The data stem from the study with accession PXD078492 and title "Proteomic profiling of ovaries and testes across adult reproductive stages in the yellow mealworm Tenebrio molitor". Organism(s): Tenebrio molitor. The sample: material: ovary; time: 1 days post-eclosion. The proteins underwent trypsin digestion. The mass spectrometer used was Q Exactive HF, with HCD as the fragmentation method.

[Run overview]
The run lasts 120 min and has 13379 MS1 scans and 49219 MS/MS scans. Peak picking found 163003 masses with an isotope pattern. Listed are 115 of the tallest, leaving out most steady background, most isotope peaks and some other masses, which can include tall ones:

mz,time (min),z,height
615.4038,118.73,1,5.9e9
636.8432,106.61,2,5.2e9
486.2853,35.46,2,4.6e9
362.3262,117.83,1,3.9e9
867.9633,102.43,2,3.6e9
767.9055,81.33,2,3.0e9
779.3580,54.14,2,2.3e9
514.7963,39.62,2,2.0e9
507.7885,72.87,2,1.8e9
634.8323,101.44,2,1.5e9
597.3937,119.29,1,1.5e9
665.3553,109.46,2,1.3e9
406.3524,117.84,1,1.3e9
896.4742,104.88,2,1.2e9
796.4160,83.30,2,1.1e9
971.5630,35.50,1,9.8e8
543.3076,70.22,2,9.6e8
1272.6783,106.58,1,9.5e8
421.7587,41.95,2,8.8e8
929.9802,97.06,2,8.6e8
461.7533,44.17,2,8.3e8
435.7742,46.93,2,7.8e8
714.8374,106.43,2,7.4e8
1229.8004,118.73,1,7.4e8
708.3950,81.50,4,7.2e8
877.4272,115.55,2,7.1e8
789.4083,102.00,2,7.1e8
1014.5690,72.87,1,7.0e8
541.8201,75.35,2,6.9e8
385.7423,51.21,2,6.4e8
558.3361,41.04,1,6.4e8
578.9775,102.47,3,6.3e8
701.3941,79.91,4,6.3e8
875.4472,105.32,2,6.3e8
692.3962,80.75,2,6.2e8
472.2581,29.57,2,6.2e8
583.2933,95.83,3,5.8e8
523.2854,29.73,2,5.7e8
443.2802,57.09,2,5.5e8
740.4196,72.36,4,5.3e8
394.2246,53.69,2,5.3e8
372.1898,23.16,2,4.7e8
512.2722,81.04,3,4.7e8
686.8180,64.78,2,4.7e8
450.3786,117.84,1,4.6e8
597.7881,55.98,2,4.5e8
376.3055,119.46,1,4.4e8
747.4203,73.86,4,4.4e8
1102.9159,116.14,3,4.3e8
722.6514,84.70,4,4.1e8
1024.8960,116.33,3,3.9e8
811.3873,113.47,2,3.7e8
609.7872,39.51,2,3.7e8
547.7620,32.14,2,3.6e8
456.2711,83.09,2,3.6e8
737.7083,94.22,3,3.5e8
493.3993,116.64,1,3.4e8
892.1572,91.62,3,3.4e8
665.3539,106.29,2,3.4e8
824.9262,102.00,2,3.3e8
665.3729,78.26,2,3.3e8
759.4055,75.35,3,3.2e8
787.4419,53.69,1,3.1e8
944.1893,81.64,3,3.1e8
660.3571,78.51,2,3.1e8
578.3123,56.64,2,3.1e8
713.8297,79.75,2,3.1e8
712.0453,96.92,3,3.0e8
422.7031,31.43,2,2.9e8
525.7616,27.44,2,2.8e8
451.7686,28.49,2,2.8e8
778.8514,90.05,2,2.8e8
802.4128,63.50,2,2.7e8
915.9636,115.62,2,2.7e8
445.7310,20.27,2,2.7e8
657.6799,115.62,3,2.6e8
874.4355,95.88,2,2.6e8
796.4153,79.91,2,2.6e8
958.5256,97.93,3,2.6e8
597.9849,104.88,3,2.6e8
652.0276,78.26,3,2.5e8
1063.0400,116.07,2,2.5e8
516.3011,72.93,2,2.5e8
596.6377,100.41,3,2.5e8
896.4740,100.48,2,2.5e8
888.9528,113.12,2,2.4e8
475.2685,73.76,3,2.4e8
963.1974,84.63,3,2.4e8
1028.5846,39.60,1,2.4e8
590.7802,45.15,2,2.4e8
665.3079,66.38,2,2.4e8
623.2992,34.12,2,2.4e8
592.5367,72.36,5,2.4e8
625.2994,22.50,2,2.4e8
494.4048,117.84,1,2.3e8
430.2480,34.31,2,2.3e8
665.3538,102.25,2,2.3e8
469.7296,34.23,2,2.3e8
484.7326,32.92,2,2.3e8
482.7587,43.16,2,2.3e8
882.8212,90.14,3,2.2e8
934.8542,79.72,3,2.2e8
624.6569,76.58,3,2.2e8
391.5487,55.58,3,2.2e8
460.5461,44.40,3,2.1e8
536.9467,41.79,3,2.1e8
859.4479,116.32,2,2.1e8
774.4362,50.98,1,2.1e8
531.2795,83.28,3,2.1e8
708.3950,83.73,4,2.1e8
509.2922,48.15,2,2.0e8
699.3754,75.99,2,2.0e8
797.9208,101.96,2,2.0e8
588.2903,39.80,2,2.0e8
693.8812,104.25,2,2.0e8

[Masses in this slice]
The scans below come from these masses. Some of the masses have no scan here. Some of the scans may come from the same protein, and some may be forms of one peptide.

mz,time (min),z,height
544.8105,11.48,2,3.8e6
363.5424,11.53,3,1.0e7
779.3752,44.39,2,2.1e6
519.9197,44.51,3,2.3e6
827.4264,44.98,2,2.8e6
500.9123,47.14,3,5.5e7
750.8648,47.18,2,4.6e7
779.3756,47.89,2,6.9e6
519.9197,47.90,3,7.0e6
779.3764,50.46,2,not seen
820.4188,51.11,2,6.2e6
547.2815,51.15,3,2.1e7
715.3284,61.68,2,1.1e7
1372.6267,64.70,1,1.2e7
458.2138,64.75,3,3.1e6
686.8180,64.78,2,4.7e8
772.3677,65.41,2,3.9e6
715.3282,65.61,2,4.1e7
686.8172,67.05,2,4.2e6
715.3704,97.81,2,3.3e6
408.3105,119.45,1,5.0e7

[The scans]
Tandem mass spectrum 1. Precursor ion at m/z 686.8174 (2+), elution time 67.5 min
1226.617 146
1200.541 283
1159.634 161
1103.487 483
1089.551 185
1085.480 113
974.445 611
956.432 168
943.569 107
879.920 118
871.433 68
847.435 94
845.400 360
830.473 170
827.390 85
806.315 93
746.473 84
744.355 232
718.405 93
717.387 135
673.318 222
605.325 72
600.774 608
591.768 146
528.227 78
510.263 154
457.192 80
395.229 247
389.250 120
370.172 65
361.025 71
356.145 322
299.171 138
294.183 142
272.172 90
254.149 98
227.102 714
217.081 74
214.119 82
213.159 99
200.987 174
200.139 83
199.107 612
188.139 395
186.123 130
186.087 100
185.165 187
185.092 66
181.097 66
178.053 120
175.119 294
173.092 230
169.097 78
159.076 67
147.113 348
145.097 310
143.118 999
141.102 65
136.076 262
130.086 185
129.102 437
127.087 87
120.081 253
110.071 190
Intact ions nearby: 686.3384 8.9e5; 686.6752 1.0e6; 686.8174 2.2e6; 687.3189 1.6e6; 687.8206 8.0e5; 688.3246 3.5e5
Fragment annotation: 147.113 is y1 +K, 294.183 is y2 +F, 395.229 is y3 +T, 673.318 is y5 +YD, 744.355 is y6 +A, 845.400 is y7 +T, 974.445 is y8 +E, 1103.487 is y9 +E, 1200.541 is y10 +P, 600.774 is y10^2, 173.092 is b2 +AT, 528.227 is b5 +PEE, 129.102 is y1-H2O, 130.086 is y1-NH3, 827.390 is y7-H2O, 956.432 is y8-H2O, 1085.480 is y9-H2O, 591.768 is y10-H2O^2, 145.097 is a2, 181.097 is int. TP-H2O, 199.107 is int. TP, 217.081 is int. DT, 227.102 is int. PE, 356.145 is int. PEE, 457.192 is int. TPEE, 120.081 is F immonium, 136.076 is Y immonium
Call: ATPEETAYDTFK
Estimated confidence: 99%
From: Uncharacterized protein (GEV33_002021, A0A8J6HU37)

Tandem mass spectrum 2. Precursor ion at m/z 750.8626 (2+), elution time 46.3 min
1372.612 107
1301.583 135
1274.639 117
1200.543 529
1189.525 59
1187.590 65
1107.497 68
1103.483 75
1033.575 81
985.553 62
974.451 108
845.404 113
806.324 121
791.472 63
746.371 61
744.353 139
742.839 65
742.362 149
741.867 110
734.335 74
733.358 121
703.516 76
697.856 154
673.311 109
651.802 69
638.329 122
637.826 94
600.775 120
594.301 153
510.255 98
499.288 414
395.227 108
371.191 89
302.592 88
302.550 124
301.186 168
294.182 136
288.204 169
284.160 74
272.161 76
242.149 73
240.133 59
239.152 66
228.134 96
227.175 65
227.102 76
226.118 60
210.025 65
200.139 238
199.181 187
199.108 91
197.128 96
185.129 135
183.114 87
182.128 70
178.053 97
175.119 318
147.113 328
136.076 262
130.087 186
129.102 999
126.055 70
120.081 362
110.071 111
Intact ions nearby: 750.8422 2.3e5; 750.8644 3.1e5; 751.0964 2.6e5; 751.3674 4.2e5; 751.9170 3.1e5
Compared with scan 1, this peptide measures about 128.09 Da heavier. Shared peaks include scan 1's y3, y5, y6, y7, y8, y9, y10 and y10^2. Shifted by that mass: that scan's b2 to 301.186 (b3 here).
Fragment annotation: 147.113 is y1 +K, 294.182 is y2 +F, 395.227 is y3 +T, 510.255 is y4 +D, 673.311 is y5 +Y, 744.353 is y6 +A, 845.404 is y7 +T, 974.451 is y8 +E, 1103.483 is y9 +E, 1200.543 is y10 +P, 600.775 is y10^2, 1301.583 is y11 +T, 1372.612 is y12 +A, 200.139 is b2 +KA, 301.186 is b3 +T, 129.102 is y1-H2O, 130.087 is y1-NH3, 182.128 is b2-H2O, 183.114 is b2-NH3, 284.160 is b3-NH3, 1189.525 is b11-H2O, 741.867 is p-H2O^2, 742.362 is p-NH3^2, 199.108 is int. TP, 227.102 is int. PE, 120.081 is F immonium, 136.076 is Y immonium
Call: KATPEETAYDTFK
Estimated confidence: 99%
From: Uncharacterized protein (GEV33_002021, A0A8J6HU37)

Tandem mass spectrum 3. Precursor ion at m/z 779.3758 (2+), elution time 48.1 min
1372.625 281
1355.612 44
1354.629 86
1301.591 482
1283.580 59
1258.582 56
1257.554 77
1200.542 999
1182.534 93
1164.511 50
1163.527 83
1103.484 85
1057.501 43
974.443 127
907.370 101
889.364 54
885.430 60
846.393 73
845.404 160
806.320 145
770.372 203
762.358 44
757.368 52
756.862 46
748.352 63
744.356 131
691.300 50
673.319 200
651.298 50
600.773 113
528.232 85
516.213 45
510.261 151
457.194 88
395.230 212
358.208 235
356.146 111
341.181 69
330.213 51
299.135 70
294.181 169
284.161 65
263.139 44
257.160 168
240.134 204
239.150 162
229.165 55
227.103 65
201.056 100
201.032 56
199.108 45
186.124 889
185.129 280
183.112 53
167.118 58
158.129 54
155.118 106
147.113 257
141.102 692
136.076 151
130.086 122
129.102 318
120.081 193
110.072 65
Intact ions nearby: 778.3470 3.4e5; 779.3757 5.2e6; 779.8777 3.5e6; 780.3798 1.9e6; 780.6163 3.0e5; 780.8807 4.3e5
Against scan 2, the neutral mass is about 57.03 Da heavier. Recurring here: that scan's y6, y7, y8, y9, y10, y10^2, y11 and y12. Shifted by that mass: scan 2's b2 to 257.160, b3 to 358.208.
Fragment annotation: 147.113 is y1 +K, 294.181 is y2 +F, 395.230 is y3 +T, 510.261 is y4 +D, 673.319 is y5 +Y, 744.356 is y6 +A, 845.404 is y7 +T, 974.443 is y8 +E, 1103.484 is y9 +E, 1200.542 is y10 +P, 600.773 is y10^2, 1301.591 is y11 +T, 651.298 is y11^2, 1372.625 is y12 +A, 186.124 is b1 +(+57.02)-K, 257.160 is b2 +A, 358.208 is b3 +T, 885.430 is b8, 1163.527 is b10 +YD, 129.102 is y1-H2O, 130.086 is y1-NH3, 1182.534 is y10-H2O, 1283.580 is y11-H2O, 239.150 is b2-H2O, 240.134 is b2-NH3, 341.181 is b3-NH3, 158.129 is a1, 229.165 is a2, 330.213 is a3, 770.372 is p-H2O^2, 199.108 is int. TP, 227.103 is int. PE, 356.146 is int. PEE, 457.194 is int. TPEE, 528.232 is int. PEETA, 120.081 is F immonium, 136.076 is Y immonium
Call: (+57.02)-KATPEETAYDTFK
Estimated confidence: 90%
From: Uncharacterized protein (GEV33_002021, A0A8J6HU37)

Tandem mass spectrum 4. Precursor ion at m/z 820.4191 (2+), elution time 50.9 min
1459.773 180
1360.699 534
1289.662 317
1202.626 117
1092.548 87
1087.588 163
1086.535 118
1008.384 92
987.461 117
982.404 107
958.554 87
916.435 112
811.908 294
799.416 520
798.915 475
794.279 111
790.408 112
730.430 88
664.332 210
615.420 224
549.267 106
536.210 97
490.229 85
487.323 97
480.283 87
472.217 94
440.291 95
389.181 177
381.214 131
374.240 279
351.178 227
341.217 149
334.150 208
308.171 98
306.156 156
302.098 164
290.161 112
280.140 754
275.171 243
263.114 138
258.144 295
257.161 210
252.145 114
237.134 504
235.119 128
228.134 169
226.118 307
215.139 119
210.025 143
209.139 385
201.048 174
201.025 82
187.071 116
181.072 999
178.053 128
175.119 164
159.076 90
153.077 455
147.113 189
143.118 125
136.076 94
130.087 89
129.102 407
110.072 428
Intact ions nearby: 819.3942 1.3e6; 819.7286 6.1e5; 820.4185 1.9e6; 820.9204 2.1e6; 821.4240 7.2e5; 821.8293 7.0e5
Fragment annotation: 147.113 is y1 +K, 275.171 is y2 +Q, 374.240 is y3 +V, 487.323 is y4 +I, 615.420 is y5 +K, 958.554 is y8 +EVD, 1202.626 is y10 +DE, 1289.662 is y11 +S, 1360.699 is y12 +A, 1459.773 is y13 +V, 181.072 is b1 +(+43.01)-H, 280.140 is b2 +V, 351.178 is b3 +A, 129.102 is y1-H2O, 130.087 is y1-NH3, 257.161 is y2-H2O, 258.144 is y2-NH3, 153.077 is a1, 252.145 is a2, 811.908 is p-NH3^2, 159.076 is int. AS, 228.134 is int. VQ, 341.217 is int. IVQ, 110.072 is H immonium
Call: (+43.01)-HVASDEEVDKIVQK
Estimated confidence: 90%
From: Uncharacterized protein (GEV33_002021, A0A8J6HU37)

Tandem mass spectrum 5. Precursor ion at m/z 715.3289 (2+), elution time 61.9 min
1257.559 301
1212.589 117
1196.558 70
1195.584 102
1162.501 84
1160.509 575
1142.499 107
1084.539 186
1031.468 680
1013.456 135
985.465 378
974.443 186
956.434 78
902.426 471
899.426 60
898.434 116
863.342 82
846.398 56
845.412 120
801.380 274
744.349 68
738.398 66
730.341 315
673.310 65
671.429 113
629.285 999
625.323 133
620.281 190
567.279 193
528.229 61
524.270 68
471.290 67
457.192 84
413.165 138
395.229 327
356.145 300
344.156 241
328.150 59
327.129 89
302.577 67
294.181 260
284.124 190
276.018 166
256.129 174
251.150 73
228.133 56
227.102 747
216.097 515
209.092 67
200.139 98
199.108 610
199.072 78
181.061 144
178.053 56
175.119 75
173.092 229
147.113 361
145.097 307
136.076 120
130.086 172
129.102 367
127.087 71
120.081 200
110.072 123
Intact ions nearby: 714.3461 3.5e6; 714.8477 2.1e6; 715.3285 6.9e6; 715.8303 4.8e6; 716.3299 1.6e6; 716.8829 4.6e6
Relative to scan 1, this peptide measures about 57.02 Da heavier. Shared peaks include that scan's b2, b5, y1, y2 and y3. Moved by the same mass: scan 1's y5 to 730.341, y6 to 801.380, y7 to 902.426, y8 to 1031.468, y9 to 1160.509.
Fragment annotation: 147.113 is y1 +K, 294.181 is y2 +F, 395.229 is y3 +T, 567.279 is y4 +D(+57.02), 730.341 is y5 +Y, 801.380 is y6 +A, 902.426 is y7 +T, 1031.468 is y8 +E, 1160.509 is y9 +E, 1257.559 is y10 +P, 173.092 is b2 +AT, 528.229 is b5 +PEE, 129.102 is y1-H2O, 130.086 is y1-NH3, 1013.456 is y8-H2O, 1142.499 is y9-H2O, 620.281 is y10-H2O^2, 145.097 is a2, 199.108 is int. TP, 209.092 is int. PE-H2O, 227.102 is int. PE, 328.150 is int. TPE, 356.145 is int. PEE, 457.192 is int. TPEE, 120.081 is F immonium, 136.076 is Y immonium
Call: ATPEETAYD(+57.02)TFK
Estimated confidence: 90%
From: Uncharacterized protein (GEV33_002021, A0A8J6HU37)

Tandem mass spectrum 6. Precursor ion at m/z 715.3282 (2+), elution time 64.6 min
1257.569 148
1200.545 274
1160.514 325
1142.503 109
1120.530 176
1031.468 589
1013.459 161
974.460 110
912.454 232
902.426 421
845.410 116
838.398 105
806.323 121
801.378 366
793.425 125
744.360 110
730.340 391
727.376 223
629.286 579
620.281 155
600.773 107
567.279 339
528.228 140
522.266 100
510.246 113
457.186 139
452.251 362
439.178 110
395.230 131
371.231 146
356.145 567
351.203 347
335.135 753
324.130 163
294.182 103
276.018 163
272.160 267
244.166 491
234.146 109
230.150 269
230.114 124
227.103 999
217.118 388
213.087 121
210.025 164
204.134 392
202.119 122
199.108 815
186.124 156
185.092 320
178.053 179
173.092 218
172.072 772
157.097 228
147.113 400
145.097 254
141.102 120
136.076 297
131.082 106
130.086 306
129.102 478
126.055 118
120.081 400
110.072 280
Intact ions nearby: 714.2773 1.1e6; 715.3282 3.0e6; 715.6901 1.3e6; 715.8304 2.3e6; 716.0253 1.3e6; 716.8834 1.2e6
The same precursor as scan 5, but 3 min later. Shared peaks include scan 5's y3, y4, y5, y6, y7, y8, y9 and y10.
Fragment annotation: 147.113 is y1 +K, 294.182 is y2 +F, 395.230 is y3 +T, 567.279 is y4 +D(+57.02), 730.340 is y5 +Y, 801.378 is y6 +A, 902.426 is y7 +T, 1031.468 is y8 +E, 1160.514 is y9 +E, 1257.569 is y10 +P, 173.092 is b2 +AT, 528.228 is b5 +PEE, 129.102 is y1-H2O, 130.086 is y1-NH3, 1013.459 is y8-H2O, 1142.503 is y9-H2O, 620.281 is y10-H2O^2, 145.097 is a2, 356.145 is int. PEE, 120.081 is F immonium, 136.076 is Y immonium
Call: ATPEETAYD(+57.02)TFK
Estimated confidence: 65%
Runners-up: something unlisted (35%)
From: Uncharacterized protein (GEV33_002021, A0A8J6HU37), if the peptide is right

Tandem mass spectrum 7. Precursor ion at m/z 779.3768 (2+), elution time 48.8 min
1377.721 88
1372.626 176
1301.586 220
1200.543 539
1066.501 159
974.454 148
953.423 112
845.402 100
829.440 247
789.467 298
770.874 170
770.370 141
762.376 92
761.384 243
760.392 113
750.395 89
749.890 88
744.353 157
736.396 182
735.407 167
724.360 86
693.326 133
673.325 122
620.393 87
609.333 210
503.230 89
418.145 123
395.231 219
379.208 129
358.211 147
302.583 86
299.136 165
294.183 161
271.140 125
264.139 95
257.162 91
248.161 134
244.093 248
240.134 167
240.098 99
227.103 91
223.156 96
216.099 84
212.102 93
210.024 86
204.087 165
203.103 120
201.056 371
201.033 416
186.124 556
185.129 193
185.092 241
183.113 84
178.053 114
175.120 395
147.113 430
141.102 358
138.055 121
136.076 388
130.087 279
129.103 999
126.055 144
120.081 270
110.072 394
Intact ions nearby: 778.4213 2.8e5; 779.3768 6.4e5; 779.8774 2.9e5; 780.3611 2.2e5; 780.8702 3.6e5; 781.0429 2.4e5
The same precursor as scan 3. The peaks in common include scan 3's y3, y5, y6, y7, y8, y10, y11 and y12.
Fragment annotation: 147.113 is y1 +K, 294.183 is y2 +F, 395.231 is y3 +T, 673.325 is y5 +YD, 744.353 is y6 +A, 845.402 is y7 +T, 974.454 is y8 +E, 1200.543 is y10 +PE, 1301.586 is y11 +T, 1372.626 is y12 +A, 186.124 is b1 +(+57.02)-K, 257.162 is b2 +A, 358.211 is b3 +T, 129.103 is y1-H2O, 130.087 is y1-NH3, 240.134 is b2-NH3, 770.370 is p-H2O^2, 770.874 is p-NH3^2, 120.081 is F immonium, 136.076 is Y immonium
Call: (+57.02)-KATPEETAYDTFK
Estimated confidence: 85%
Runners-up: K(+57.02)ATPEETAYDTFK (5%)
Same sequence; the site is what is uncertain.
From: Uncharacterized protein (GEV33_002021, A0A8J6HU37)

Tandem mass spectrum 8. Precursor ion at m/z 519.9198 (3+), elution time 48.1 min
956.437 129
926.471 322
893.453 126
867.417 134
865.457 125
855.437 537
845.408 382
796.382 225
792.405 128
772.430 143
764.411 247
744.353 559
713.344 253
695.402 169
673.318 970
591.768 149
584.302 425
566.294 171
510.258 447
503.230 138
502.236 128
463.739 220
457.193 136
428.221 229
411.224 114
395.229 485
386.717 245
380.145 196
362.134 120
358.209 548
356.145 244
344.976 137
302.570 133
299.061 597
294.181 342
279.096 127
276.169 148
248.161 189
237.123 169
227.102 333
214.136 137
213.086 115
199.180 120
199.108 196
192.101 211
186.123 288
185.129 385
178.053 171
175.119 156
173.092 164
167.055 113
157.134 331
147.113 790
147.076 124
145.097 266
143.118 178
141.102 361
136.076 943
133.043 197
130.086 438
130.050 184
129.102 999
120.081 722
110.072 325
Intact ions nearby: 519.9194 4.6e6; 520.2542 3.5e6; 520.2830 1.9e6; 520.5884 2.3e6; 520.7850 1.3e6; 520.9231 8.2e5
Same neutral mass as scan 3, at another charge and at about the same time. Shared peaks include scan 3's b3, y1, y2, y3, y4, y5, y6 and y7.
Fragment annotation: 147.113 is y1 +K, 294.181 is y2 +F, 395.229 is y3 +T, 510.258 is y4 +D, 673.318 is y5 +Y, 744.353 is y6 +A, 845.408 is y7 +T, 186.123 is b1 +(+57.02)-K, 358.209 is b3 +AT, 584.302 is b5 +PE, 713.344 is b6 +E, 129.102 is y1-H2O, 130.086 is y1-NH3, 276.169 is y2-H2O, 956.437 is y8-H2O, 591.768 is y10-H2O^2, 120.081 is b2-H2O^2, 566.294 is b5-H2O, 796.382 is b7-H2O, 867.417 is b8-H2O, 145.097 is int. AT-CO, 173.092 is int. AT, 199.108 is int. TP, 227.102 is int. PE, 279.096 is int. YD, 356.145 is int. PEE, 362.134 is int. YDT-H2O, 380.145 is int. YDT, 457.193 is int. TPEE, 136.076 is Y immonium
Call: (+57.02)-KATPEETAYDTFK
Estimated confidence: 85%
Runners-up: something unlisted (15%)
From: Uncharacterized protein (GEV33_002021, A0A8J6HU37)

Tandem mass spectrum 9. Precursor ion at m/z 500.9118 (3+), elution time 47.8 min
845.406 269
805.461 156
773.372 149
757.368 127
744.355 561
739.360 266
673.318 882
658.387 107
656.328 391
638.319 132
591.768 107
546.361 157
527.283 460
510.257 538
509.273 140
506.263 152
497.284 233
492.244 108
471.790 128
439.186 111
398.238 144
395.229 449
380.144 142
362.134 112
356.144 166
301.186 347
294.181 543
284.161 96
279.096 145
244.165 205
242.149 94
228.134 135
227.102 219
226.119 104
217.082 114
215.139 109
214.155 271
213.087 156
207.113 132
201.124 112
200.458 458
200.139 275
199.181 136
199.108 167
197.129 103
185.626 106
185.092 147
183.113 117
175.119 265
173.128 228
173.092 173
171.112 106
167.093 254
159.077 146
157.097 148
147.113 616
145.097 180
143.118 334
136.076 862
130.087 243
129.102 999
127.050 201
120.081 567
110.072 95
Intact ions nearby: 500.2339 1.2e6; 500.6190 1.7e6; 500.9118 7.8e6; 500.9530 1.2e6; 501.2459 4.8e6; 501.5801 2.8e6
The same neutral mass as scan 2, in a different charge state. Shared peaks include scan 2's b3, y1, y2, y3, y4, y5, y6 and y7.
Fragment annotation: 147.113 is y1 +K, 294.181 is y2 +F, 395.229 is y3 +T, 510.257 is y4 +D, 673.318 is y5 +Y, 744.355 is y6 +A, 845.406 is y7 +T, 200.139 is b2 +KA, 301.186 is b3 +T, 398.238 is b4 +P, 527.283 is b5 +E, 656.328 is b6 +E, 757.368 is b7 +T, 129.102 is y1-H2O, 130.087 is y1-NH3, 492.244 is y4-H2O, 591.768 is y10-H2O^2, 183.113 is b2-NH3, 284.161 is b3-NH3, 509.273 is b5-H2O, 638.319 is b6-H2O, 739.360 is b7-H2O, 145.097 is int. AT-CO, 171.112 is int. TP-CO, 173.092 is int. AT, 199.108 is int. TP, 217.082 is int. DT, 227.102 is int. PE, 279.096 is int. YD, 356.144 is int. PEE, 362.134 is int. YDT-H2O, 380.144 is int. YDT, 120.081 is F immonium, 136.076 is Y immonium
Call: KATPEETAYDTFK
Estimated confidence: 99%
From: Uncharacterized protein (GEV33_002021, A0A8J6HU37)

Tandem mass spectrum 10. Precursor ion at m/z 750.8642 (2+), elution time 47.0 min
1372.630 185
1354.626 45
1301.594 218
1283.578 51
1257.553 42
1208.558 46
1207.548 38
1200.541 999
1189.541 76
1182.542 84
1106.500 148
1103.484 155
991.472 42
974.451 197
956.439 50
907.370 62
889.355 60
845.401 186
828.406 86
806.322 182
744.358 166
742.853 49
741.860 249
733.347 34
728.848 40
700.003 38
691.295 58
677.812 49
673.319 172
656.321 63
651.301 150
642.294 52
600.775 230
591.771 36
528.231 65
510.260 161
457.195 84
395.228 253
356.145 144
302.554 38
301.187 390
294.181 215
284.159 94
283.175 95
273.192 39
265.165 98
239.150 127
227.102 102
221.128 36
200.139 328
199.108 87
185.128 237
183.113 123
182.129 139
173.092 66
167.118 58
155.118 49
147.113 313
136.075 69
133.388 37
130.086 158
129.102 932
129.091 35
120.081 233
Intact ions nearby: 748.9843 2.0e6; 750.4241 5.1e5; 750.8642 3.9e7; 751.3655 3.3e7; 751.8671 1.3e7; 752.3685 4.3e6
The same neutral mass as scan 9, at another charge. Shared peaks include scan 9's b6, y1, y2, y3, y4, y5, y6 and y7.
Fragment annotation: 147.113 is y1 +K, 294.181 is y2 +F, 395.228 is y3 +T, 510.260 is y4 +D, 673.319 is y5 +Y, 744.358 is y6 +A, 845.401 is y7 +T, 974.451 is y8 +E, 1103.484 is y9 +E, 1200.541 is y10 +P, 600.775 is y10^2, 1301.594 is y11 +T, 651.301 is y11^2, 1372.630 is y12 +A, 200.139 is b2 +KA, 301.187 is b3 +T, 656.321 is b6 +PEE, 828.406 is b8 +TA, 991.472 is b9 +Y, 1106.500 is b10 +D, 1207.548 is b11 +T, 1354.626 is b12 +F, 677.812 is b12^2, 129.102 is y1-H2O, 130.086 is y1-NH3, 956.439 is y8-H2O, 1182.542 is y10-H2O, 591.771 is y10-H2O^2, 1283.578 is y11-H2O, 642.294 is y11-H2O^2, 182.129 is b2-H2O, 183.113 is b2-NH3, 283.175 is b3-H2O, 284.159 is b3-NH3, 1189.541 is b11-H2O, 273.192 is a3, 741.860 is p-H2O^2, 173.092 is int. AT, 199.108 is int. TP, 227.102 is int. PE, 356.145 is int. PEE, 457.195 is int. TPEE, 528.231 is int. PEETA, 691.295 is int. PEETAY, 120.081 is F immonium, 136.075 is Y immonium, 1208.558 is b11 iso1
Call: KATPEETAYDTFK
Estimated confidence: 99%
From: Uncharacterized protein (GEV33_002021, A0A8J6HU37)

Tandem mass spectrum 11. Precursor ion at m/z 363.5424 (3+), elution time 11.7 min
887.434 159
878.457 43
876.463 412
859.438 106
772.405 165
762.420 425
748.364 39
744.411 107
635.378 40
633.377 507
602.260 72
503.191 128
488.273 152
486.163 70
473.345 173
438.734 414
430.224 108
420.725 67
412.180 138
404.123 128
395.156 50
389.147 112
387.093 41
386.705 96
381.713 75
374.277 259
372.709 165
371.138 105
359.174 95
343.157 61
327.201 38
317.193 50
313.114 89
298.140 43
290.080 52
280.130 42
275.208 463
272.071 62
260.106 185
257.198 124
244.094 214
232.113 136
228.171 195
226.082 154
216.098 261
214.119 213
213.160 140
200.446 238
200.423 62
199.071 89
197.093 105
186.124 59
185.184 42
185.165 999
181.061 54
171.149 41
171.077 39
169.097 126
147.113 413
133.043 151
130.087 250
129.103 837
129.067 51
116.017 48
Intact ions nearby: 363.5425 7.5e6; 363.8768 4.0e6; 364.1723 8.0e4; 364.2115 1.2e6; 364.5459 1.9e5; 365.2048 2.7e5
Fragment annotation: 147.113 is y1 +K, 275.208 is y2 +K, 374.277 is y3 +V, 473.345 is y4 +V, 633.377 is y5 +C(+57.02), 317.193 is y5^2, 762.420 is y6 +E, 381.713 is y6^2, 876.463 is y7 +N, 438.734 is y7^2, 488.273 is y8^2 +V, 213.160 is b2 +IV, 327.201 is b3 +N, 129.103 is y1-H2O, 130.087 is y1-NH3, 257.198 is y2-H2O, 744.411 is y6-H2O, 372.709 is y6-H2O^2, 859.438 is y7-NH3, 430.224 is y7-NH3^2, 185.165 is a2, 186.124 is int. VN-CO, 214.119 is int. VN, 216.098 is int. NE-CO, 226.082 is int. NE-H2O, 228.171 is int. VK, 232.113 is int. C(+57.02)V-CO, 244.094 is int. NE, 260.106 is int. C(+57.02)V, 272.071 is int. EC(+57.02)-H2O, 290.080 is int. EC(+57.02), 359.174 is int. C(+57.02)VV, 371.138 is int. EC(+57.02)V-H2O, 389.147 is int. EC(+57.02)V, 404.123 is int. NEC(+57.02), 503.191 is int. VNEC(+57.02), 133.043 is C(cam) immonium
Call: IVNEC(+57.02)VVKK
Estimated confidence: 99%
From: Uncharacterized protein (GEV33_002021, A0A8J6HU37)

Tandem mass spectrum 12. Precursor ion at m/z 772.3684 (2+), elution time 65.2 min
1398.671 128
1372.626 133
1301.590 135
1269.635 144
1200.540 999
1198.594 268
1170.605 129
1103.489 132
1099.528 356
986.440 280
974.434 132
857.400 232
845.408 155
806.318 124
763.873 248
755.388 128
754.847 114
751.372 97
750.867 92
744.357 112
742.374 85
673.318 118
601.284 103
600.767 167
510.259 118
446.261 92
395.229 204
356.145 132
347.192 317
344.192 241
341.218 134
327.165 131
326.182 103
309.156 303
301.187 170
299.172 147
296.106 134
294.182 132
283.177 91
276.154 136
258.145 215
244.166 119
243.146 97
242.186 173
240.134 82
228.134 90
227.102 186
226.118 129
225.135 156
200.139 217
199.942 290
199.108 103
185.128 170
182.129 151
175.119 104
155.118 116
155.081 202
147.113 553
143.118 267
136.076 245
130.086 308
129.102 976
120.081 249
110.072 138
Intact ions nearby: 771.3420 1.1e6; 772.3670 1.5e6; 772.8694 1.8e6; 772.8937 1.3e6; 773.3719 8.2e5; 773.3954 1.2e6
Relative to scan 3, this peptide measures about 14.01 Da lighter. The peaks in common include that scan's y4, y5, y6, y7, y9, y10, y11 and y12. Shifted by that mass: that scan's b2 to 243.146, b3 to 344.192.
Fragment annotation: 147.113 is y1 +K, 294.182 is y2 +F, 395.229 is y3 +T, 510.259 is y4 +D, 673.318 is y5 +Y, 744.357 is y6 +A, 845.408 is y7 +T, 1103.489 is y9 +EE, 1200.540 is y10 +P, 1301.590 is y11 +T, 1372.626 is y12 +A, 243.146 is b2 +(+43.01)-KA, 344.192 is b3 +T, 129.102 is y1-H2O, 130.086 is y1-NH3, 225.135 is b2-H2O, 226.118 is b2-NH3, 326.182 is b3-H2O, 327.165 is b3-NH3, 356.145 is int. PEE, 120.081 is F immonium, 136.076 is Y immonium
Call: (+43.01)-KATPEETAYDTFK
Estimated confidence: 90%
From: Uncharacterized protein (GEV33_002021, A0A8J6HU37)

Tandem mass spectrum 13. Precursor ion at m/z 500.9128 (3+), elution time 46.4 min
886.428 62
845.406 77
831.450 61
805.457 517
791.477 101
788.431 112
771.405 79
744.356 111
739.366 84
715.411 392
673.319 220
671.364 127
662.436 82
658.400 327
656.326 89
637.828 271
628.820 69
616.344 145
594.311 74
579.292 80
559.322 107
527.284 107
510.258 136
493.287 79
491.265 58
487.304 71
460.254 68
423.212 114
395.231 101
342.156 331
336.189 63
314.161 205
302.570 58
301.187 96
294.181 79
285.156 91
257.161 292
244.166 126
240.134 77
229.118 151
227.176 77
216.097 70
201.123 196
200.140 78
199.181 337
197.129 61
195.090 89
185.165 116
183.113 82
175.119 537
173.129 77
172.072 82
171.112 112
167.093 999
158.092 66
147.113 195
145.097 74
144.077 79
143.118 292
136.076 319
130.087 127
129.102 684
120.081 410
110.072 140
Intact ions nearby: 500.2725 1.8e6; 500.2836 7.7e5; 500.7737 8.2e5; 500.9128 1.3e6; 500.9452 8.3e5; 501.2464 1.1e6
The same neutral mass as scan 10, at another charge. Shared peaks include scan 10's b6, y1, y2, y3, y4, y5, y6 and y7.
Fragment annotation: 147.113 is y1 +K, 294.181 is y2 +F, 395.231 is y3 +T, 510.258 is y4 +D, 673.319 is y5 +Y, 744.356 is y6 +A, 845.406 is y7 +T, 200.140 is b2 +KA, 301.187 is b3 +T, 527.284 is b5 +PE, 656.326 is b6 +E, 129.102 is y1-H2O, 130.087 is y1-NH3, 183.113 is b2-NH3, 739.366 is b7-H2O, 120.081 is F immonium, 136.076 is Y immonium
Call: KATPEETAYDTFK
Estimated confidence: 99%
From: Uncharacterized protein (GEV33_002021, A0A8J6HU37)

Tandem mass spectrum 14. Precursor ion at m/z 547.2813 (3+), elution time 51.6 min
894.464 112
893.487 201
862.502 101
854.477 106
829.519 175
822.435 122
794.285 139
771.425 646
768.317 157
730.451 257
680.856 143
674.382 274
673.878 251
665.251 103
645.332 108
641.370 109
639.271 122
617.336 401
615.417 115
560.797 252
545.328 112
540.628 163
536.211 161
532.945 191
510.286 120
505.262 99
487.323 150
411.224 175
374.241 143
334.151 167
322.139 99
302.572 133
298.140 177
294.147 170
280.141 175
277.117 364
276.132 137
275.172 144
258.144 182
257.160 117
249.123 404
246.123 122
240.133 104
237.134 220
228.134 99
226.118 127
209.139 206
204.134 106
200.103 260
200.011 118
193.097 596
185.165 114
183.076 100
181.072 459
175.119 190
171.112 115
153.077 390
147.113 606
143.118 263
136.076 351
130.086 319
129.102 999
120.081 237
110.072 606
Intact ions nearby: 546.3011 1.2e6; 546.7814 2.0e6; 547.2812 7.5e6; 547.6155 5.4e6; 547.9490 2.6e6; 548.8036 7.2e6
Same neutral mass as scan 4, in a different charge state. Recurring here: scan 4's b1, b2, y1, y2, y3, y4 and y5.
Fragment annotation: 147.113 is y1 +K, 275.172 is y2 +Q, 374.241 is y3 +V, 487.323 is y4 +I, 615.417 is y5 +K, 730.451 is y6 +D, 829.519 is y7 +V, 645.332 is y11^2, 680.856 is y12^2 +A, 181.072 is b1 +(+43.01)-H, 280.141 is b2 +V, 277.117 is b5^2 +ASD, 129.102 is y1-H2O, 130.086 is y1-NH3, 257.160 is y2-H2O, 258.144 is y2-NH3, 153.077 is a1, 110.072 is H immonium
Call: (+43.01)-HVASDEEVDKIVQK
Estimated confidence: 90%
From: Uncharacterized protein (GEV33_002021, A0A8J6HU37)

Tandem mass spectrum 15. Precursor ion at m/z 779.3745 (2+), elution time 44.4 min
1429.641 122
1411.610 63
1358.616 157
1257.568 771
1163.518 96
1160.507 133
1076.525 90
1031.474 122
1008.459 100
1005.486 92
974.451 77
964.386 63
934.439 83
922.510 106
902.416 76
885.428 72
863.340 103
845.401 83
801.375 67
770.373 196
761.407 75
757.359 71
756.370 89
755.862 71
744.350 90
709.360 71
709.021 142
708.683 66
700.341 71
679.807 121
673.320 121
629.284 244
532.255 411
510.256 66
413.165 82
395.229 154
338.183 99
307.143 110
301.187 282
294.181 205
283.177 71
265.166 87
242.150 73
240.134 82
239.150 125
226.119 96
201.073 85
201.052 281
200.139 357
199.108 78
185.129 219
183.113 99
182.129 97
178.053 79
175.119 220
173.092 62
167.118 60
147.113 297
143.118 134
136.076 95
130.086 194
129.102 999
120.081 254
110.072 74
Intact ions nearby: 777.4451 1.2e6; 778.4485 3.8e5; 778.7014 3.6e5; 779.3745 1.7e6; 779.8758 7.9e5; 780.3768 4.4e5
Fragment annotation: 147.113 is y1 +K, 294.181 is y2 +F, 395.229 is y3 +T, 510.256 is y4 +D, 673.320 is y5 +Y, 744.350 is y6 +A, 845.401 is y7 +T, 974.451 is y8 +E, 1160.507 is y9 +E(+57.02), 1257.568 is y10 +P, 629.284 is y10^2, 1358.616 is y11 +T, 679.807 is y11^2, 1429.641 is y12 +A, 200.139 is b2 +KA, 301.187 is b3 +T, 885.428 is b8, 1163.518 is b10 +YD, 129.102 is y1-H2O, 130.086 is y1-NH3, 182.129 is b2-H2O, 183.113 is b2-NH3, 283.177 is b3-H2O, 1031.474 is b9-NH3, 770.373 is p-H2O^2, 173.092 is int. AT, 199.108 is int. TP, 413.165 is int. PE(+57.02)E, 120.081 is F immonium, 136.076 is Y immonium
Call: KATPE(+57.02)ETAYDTFK
Estimated confidence: 35%
Runners-up: KATPEE(+57.02)TAYDTFK (35%); something unlisted (30%)
Same sequence; the site is what is uncertain.
From: Uncharacterized protein (GEV33_002021, A0A8J6HU37), if the peptide is right

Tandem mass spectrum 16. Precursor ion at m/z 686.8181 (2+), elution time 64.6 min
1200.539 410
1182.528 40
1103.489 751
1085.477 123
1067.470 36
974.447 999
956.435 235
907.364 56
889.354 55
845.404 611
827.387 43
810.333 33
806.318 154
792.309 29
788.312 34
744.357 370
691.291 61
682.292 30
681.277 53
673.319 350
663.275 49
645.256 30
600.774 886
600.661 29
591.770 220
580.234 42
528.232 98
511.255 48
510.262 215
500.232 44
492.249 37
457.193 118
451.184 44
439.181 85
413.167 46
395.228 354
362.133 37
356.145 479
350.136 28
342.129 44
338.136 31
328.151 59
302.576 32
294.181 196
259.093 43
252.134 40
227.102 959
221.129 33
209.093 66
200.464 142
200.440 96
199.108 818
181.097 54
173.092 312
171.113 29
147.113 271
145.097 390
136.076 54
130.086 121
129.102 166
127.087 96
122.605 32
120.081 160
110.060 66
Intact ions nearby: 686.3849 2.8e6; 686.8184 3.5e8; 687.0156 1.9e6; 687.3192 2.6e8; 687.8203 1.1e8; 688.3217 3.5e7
The same precursor as scan 1, but 3 min earlier. Shared peaks include that scan's y3, y5, y6, y7, y8, y9, y10 and y10^2.
Fragment annotation: 147.113 is y1 +K, 294.181 is y2 +F, 395.228 is y3 +T, 673.319 is y5 +YD, 744.357 is y6 +A, 845.404 is y7 +T, 974.447 is y8 +E, 1103.489 is y9 +E, 1200.539 is y10 +P, 600.774 is y10^2, 173.092 is b2 +AT, 528.232 is b5 +PEE, 129.102 is y1-H2O, 130.086 is y1-NH3, 492.249 is y4-H2O, 827.387 is y7-H2O, 956.435 is y8-H2O, 1085.477 is y9-H2O, 1182.528 is y10-H2O, 591.770 is y10-H2O^2, 252.134 is b3-H2O, 145.097 is a2, 500.232 is a5, 171.113 is int. TP-CO, 181.097 is int. TP-H2O, 199.108 is int. TP, 209.093 is int. PE-H2O, 227.102 is int. PE, 259.093 is int. EE, 328.151 is int. TPE, 338.136 is int. PEE-H2O, 350.136 is int. AYD, 356.145 is int. PEE, 451.184 is int. TAYD, 457.193 is int. TPEE, 691.291 is int. PEETAY, 120.081 is F immonium, 136.076 is Y immonium
Call: ATPEETAYDTFK
Estimated confidence: 99%
From: Uncharacterized protein (GEV33_002021, A0A8J6HU37)

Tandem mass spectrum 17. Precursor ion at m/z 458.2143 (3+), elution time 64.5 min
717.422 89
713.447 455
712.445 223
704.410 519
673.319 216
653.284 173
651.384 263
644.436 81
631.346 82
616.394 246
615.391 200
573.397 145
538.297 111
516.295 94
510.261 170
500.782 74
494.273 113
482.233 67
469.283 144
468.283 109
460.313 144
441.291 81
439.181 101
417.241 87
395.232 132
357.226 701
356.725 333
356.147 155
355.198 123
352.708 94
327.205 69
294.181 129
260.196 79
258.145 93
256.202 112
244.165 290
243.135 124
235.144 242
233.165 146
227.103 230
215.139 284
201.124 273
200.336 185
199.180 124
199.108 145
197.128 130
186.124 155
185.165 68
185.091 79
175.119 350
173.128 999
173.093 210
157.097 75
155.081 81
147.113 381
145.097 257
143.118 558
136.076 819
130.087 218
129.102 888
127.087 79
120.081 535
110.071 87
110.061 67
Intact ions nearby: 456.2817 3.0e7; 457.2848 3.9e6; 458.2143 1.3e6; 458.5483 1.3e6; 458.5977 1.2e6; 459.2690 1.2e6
The same neutral mass as scan 16, at another charge and at about the same time. The peaks in common include that scan's b2, y1, y2, y3 and y5.
Fragment annotation: 147.113 is y1 +K, 294.181 is y2 +F, 395.232 is y3 +T, 510.261 is y4 +D, 673.319 is y5 +Y, 173.093 is b2 +AT, 129.102 is y1-H2O, 130.087 is y1-NH3, 155.081 is b2-H2O, 145.097 is a2, 356.147 is int. PEE, 120.081 is F immonium, 136.076 is Y immonium
Call: ATPEETAYDTFK
Estimated confidence: 99%
From: Uncharacterized protein (GEV33_002021, A0A8J6HU37)

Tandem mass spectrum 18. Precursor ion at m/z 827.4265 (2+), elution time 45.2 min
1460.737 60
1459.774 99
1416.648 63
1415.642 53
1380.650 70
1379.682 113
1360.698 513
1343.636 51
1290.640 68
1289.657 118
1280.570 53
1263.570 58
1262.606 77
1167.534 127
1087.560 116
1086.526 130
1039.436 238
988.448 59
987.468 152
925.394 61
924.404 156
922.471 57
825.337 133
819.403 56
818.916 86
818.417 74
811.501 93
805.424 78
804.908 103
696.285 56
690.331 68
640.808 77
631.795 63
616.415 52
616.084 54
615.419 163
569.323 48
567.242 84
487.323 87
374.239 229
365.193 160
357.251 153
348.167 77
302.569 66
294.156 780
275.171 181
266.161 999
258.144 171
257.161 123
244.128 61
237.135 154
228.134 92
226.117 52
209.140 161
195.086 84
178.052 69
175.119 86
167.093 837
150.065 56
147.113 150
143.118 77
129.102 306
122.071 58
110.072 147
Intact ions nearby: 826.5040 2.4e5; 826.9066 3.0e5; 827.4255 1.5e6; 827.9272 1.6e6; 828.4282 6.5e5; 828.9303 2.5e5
Against scan 4, the neutral mass is about 14.01 Da heavier. The peaks in common include scan 4's y1, y2, y3, y4, y5, y11, y12 and y13. Moved by the same mass: that scan's b2 to 294.156, b3 to 365.193.
Fragment annotation: 147.113 is y1 +K, 275.171 is y2 +Q, 374.239 is y3 +V, 487.323 is y4 +I, 615.419 is y5 +K, 1289.657 is y11, 1360.698 is y12 +A, 1459.774 is y13 +V, 294.156 is b2 +H(+57.02)V, 365.193 is b3 +A, 696.285 is b6 +SDE, 825.337 is b7 +E, 924.404 is b8 +V, 1039.436 is b9 +D, 1167.534 is b10 +K, 640.808 is b11^2 +I, 1379.682 is b12 +V, 129.102 is y1-H2O, 257.161 is y2-H2O, 258.144 is y2-NH3, 811.501 is y7-H2O, 1262.606 is b11-H2O, 1263.570 is b11-NH3, 167.093 is a1, 266.161 is a2, 818.417 is p-H2O^2, 818.916 is p-NH3^2, 228.134 is int. VQ, 244.128 is int. DK, 110.072 is H immonium
Call: H(+57.02)VASDEEVDKIVQK
Estimated confidence: 75%
Runners-up: (+57.02)-HVASDEEVDKIVQK (15%)
Same sequence; the site is what is uncertain.
From: Uncharacterized protein (GEV33_002021, A0A8J6HU37)

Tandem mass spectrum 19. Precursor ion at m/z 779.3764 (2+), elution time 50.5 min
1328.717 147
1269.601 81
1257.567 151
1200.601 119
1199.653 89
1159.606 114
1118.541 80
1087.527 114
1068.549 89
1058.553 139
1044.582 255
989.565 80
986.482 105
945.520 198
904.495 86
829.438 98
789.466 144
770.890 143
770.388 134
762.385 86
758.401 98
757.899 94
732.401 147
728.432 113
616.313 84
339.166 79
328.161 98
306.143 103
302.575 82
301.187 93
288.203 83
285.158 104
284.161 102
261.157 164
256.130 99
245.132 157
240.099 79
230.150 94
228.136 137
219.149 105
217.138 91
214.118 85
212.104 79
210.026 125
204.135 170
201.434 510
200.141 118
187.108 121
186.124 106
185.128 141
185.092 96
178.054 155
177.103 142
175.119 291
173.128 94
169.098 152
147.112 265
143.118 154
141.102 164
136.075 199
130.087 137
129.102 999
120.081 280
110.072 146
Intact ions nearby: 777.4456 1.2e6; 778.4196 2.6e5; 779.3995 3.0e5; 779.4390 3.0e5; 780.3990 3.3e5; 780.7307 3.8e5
Fragment annotation: 147.112 is y1 +K, 1257.567 is y10, 200.141 is b2 +KA, 301.187 is b3 +T, 129.102 is y1-H2O, 130.087 is y1-NH3, 284.161 is b3-NH3, 120.081 is F immonium, 136.075 is Y immonium
Call: KATPE(+57.02)ETAYDTFK
Estimated confidence: 10%
Runners-up: KATPEE(+57.02)TAYDTFK (10%); KATPEETAYD(+57.02)TFK (10%); something unlisted (70%)
Same sequence; the site is what is uncertain.
From: Uncharacterized protein (GEV33_002021, A0A8J6HU37), if the peptide is right

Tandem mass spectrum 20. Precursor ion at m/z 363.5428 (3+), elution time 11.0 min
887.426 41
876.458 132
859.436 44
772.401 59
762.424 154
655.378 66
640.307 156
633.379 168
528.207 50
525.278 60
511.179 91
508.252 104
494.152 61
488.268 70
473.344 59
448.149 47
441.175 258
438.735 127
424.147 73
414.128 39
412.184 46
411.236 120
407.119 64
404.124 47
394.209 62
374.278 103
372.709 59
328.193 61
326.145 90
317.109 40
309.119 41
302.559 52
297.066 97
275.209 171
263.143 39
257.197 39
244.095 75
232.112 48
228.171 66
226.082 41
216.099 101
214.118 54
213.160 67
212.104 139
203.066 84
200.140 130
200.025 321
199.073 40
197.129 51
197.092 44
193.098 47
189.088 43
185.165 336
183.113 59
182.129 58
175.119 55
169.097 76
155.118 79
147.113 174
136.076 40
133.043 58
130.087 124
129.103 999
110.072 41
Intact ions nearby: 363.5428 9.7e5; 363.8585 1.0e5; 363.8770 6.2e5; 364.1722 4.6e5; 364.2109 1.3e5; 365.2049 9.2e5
Same precursor as scan 11. The peaks in common include that scan's y2, y3, y4, y5, y6, y7, y7^2 and y8^2.
Fragment annotation: 147.113 is y1 +K, 275.209 is y2 +K, 374.278 is y3 +V, 473.344 is y4 +V, 633.379 is y5 +C(+57.02), 762.424 is y6 +E, 876.458 is y7 +N, 438.735 is y7^2, 488.268 is y8^2 +V, 213.160 is b2 +IV, 129.103 is y1-H2O, 130.087 is y1-NH3, 257.197 is y2-H2O, 372.709 is y6-H2O^2, 859.436 is y7-NH3, 185.165 is a2, 404.124 is int. NEC(+57.02), 133.043 is C(cam) immonium
Call: IVNEC(+57.02)VVKK
Estimated confidence: 99%
From: Uncharacterized protein (GEV33_002021, A0A8J6HU37)

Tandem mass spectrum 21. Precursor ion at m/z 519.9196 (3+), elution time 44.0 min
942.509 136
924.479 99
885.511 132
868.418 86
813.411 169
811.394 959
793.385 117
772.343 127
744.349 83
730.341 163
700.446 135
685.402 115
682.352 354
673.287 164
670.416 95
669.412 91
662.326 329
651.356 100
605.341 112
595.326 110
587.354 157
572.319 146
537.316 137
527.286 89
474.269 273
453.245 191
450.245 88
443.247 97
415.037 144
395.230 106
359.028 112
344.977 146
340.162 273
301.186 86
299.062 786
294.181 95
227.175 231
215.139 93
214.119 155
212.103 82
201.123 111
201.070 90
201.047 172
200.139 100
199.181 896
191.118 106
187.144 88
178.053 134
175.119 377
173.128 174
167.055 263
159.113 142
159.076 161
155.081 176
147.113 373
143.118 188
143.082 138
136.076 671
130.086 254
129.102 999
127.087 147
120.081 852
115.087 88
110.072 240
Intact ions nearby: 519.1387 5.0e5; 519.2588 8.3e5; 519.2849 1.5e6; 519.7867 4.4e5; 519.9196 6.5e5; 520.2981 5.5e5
The same neutral mass as scan 3, in a different charge state, but 4 min earlier. A modification may sit on another residue here, which would move the fragments between the two sites. The peaks in common include that scan's y1, y2 and y3.
Fragment annotation: 147.113 is y1 +K, 294.181 is y2 +F, 395.230 is y3 +T, 730.341 is y5 +YD(+57.02), 200.139 is b2 +KA, 301.186 is b3 +T, 527.286 is b5 +PE, 129.102 is y1-H2O, 130.086 is y1-NH3, 120.081 is F immonium, 136.076 is Y immonium
Call: KATPEETAYD(+57.02)TFK
Estimated confidence: 60%
Runners-up: KATPEE(+57.02)TAYDTFK (10%); something unlisted (30%)
Same sequence; the site is what is uncertain.
From: Uncharacterized protein (GEV33_002021, A0A8J6HU37), if the peptide is right

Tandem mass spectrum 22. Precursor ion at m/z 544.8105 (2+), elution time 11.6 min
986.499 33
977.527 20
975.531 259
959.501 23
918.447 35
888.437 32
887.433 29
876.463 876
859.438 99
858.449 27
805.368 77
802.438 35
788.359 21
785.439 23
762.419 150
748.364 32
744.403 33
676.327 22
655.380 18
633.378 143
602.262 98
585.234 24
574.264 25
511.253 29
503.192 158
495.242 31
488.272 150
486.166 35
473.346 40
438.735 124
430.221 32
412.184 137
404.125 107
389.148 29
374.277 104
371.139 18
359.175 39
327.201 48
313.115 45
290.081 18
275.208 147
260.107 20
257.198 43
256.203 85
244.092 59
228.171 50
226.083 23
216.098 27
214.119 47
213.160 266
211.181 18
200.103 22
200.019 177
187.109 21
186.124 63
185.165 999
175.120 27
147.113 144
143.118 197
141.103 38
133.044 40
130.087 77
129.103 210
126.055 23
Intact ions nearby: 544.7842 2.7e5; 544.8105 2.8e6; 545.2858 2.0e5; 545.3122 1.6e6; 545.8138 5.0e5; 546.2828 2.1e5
Same neutral mass as scan 20, at another charge. Recurring here: scan 20's y2, y3, y4, y5, y6, y7, y7^2 and y8^2.
Fragment annotation: 147.113 is y1 +K, 275.208 is y2 +K, 374.277 is y3 +V, 473.346 is y4 +V, 633.378 is y5 +C(+57.02), 762.419 is y6 +E, 876.463 is y7 +N, 438.735 is y7^2, 975.531 is y8 +V, 488.272 is y8^2, 213.160 is b2 +IV, 327.201 is b3 +N, 129.103 is y1-H2O, 130.087 is y1-NH3, 257.198 is y2-H2O, 744.403 is y6-H2O, 858.449 is y7-H2O, 859.438 is y7-NH3, 430.221 is y7-NH3^2, 185.165 is a2, 186.124 is int. VN-CO, 214.119 is int. VN, 216.098 is int. NE-CO, 226.083 is int. NE-H2O, 228.171 is int. VK, 244.092 is int. NE, 260.107 is int. C(+57.02)V, 290.081 is int. EC(+57.02), 359.175 is int. C(+57.02)VV, 371.139 is int. EC(+57.02)V-H2O, 389.148 is int. EC(+57.02)V, 404.125 is int. NEC(+57.02), 503.192 is int. VNEC(+57.02), 133.044 is C(cam) immonium
Call: IVNEC(+57.02)VVKK
Estimated confidence: 99%
From: Uncharacterized protein (GEV33_002021, A0A8J6HU37)

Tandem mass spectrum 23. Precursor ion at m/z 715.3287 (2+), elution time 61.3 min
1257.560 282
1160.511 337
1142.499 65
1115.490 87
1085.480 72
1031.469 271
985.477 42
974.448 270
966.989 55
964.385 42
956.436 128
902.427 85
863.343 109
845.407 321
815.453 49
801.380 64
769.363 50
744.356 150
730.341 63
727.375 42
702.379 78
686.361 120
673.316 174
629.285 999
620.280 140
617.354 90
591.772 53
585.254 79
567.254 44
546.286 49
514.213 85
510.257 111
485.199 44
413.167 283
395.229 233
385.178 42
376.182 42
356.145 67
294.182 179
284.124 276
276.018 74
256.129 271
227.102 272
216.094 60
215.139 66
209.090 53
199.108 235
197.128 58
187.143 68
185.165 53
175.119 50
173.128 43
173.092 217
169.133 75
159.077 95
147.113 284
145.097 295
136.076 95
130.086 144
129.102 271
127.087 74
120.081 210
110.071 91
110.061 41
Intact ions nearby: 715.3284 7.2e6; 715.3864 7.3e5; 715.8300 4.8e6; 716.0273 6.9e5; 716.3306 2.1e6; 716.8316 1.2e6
Same precursor as scan 5. A modification may sit on another residue here, which would move the fragments between the two sites. Recurring here: scan 5's b2, y1, y2, y3, y9 and y10.
Fragment annotation: 147.113 is y1 +K, 294.182 is y2 +F, 395.229 is y3 +T, 510.257 is y4 +D, 673.316 is y5 +Y, 744.356 is y6 +A, 845.407 is y7 +T, 974.448 is y8 +E, 1160.511 is y9 +E(+57.02), 1257.560 is y10 +P, 629.285 is y10^2, 173.092 is b2 +AT, 585.254 is b5 +PE(+57.02)E, 129.102 is y1-H2O, 130.086 is y1-NH3, 956.436 is y8-H2O, 1142.499 is y9-H2O, 620.280 is y10-H2O^2, 145.097 is a2, 199.108 is int. TP, 256.129 is int. PE(+57.02)-CO, 284.124 is int. PE(+57.02), 413.167 is int. PE(+57.02)E, 514.213 is int. TPE(+57.02)E, 120.081 is F immonium, 136.076 is Y immonium
Call: ATPE(+57.02)ETAYDTFK
Estimated confidence: 65%
Runners-up: ATPEE(+57.02)TAYDTFK (10%); something unlisted (25%)
Same sequence; the site is what is uncertain.
From: Uncharacterized protein (GEV33_002021, A0A8J6HU37), if the peptide is right

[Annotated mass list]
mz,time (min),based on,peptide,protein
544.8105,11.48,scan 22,IVNEC(+57.02)VVKK,Uncharacterized protein (A0A8J6HU37)
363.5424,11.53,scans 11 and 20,IVNEC(+57.02)VVKK,Uncharacterized protein (A0A8J6HU37)
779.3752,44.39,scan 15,KATPE(+57.02)ETAYDTFK (only a guess),"Uncharacterized protein (A0A8J6HU37), if the peptide is right"
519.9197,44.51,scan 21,KATPEETAYD(+57.02)TFK (uncertain),"Uncharacterized protein (A0A8J6HU37), if the peptide is right"
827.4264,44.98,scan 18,H(+57.02)VASDEEVDKIVQK (site uncertain),Uncharacterized protein (A0A8J6HU37)
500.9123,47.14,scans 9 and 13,KATPEETAYDTFK,Uncharacterized protein (A0A8J6HU37)
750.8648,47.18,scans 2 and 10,KATPEETAYDTFK,Uncharacterized protein (A0A8J6HU37)
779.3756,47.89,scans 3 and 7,(+57.02)-KATPEETAYDTFK,Uncharacterized protein (A0A8J6HU37)
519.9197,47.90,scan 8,(+57.02)-KATPEETAYDTFK,Uncharacterized protein (A0A8J6HU37)
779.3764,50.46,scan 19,KATPE(+57.02)ETAYDTFK (only a guess),"Uncharacterized protein (A0A8J6HU37), if the peptide is right"
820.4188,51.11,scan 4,(+43.01)-HVASDEEVDKIVQK,Uncharacterized protein (A0A8J6HU37)
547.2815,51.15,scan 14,(+43.01)-HVASDEEVDKIVQK,Uncharacterized protein (A0A8J6HU37)
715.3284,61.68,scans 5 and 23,ATPEETAYD(+57.02)TFK,Uncharacterized protein (A0A8J6HU37)
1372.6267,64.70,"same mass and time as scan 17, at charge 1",ATPEETAYDTFK,Uncharacterized protein (A0A8J6HU37)
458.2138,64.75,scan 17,ATPEETAYDTFK,Uncharacterized protein (A0A8J6HU37)
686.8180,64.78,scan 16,ATPEETAYDTFK,Uncharacterized protein (A0A8J6HU37)
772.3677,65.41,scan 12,(+43.01)-KATPEETAYDTFK,Uncharacterized protein (A0A8J6HU37)
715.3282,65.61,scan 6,ATPEETAYD(+57.02)TFK (uncertain),"Uncharacterized protein (A0A8J6HU37), if the peptide is right"
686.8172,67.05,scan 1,ATPEETAYDTFK,Uncharacterized protein (A0A8J6HU37)
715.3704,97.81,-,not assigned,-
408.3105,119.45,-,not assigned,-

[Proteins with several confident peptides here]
- Scans 1, 2, 3, 4, 5, 7, 8, 9, 10, 11, 12, 13, 14, 16, 17, 18, 20 and 22: 4 peptides of Uncharacterized protein (GEV33_002021, A0A8J6HU37). These scans cover residues 90-103, 108-120 and 206-214 of its 405 residues. Scans 6, 15, 19, 21 and 23 may belong here too.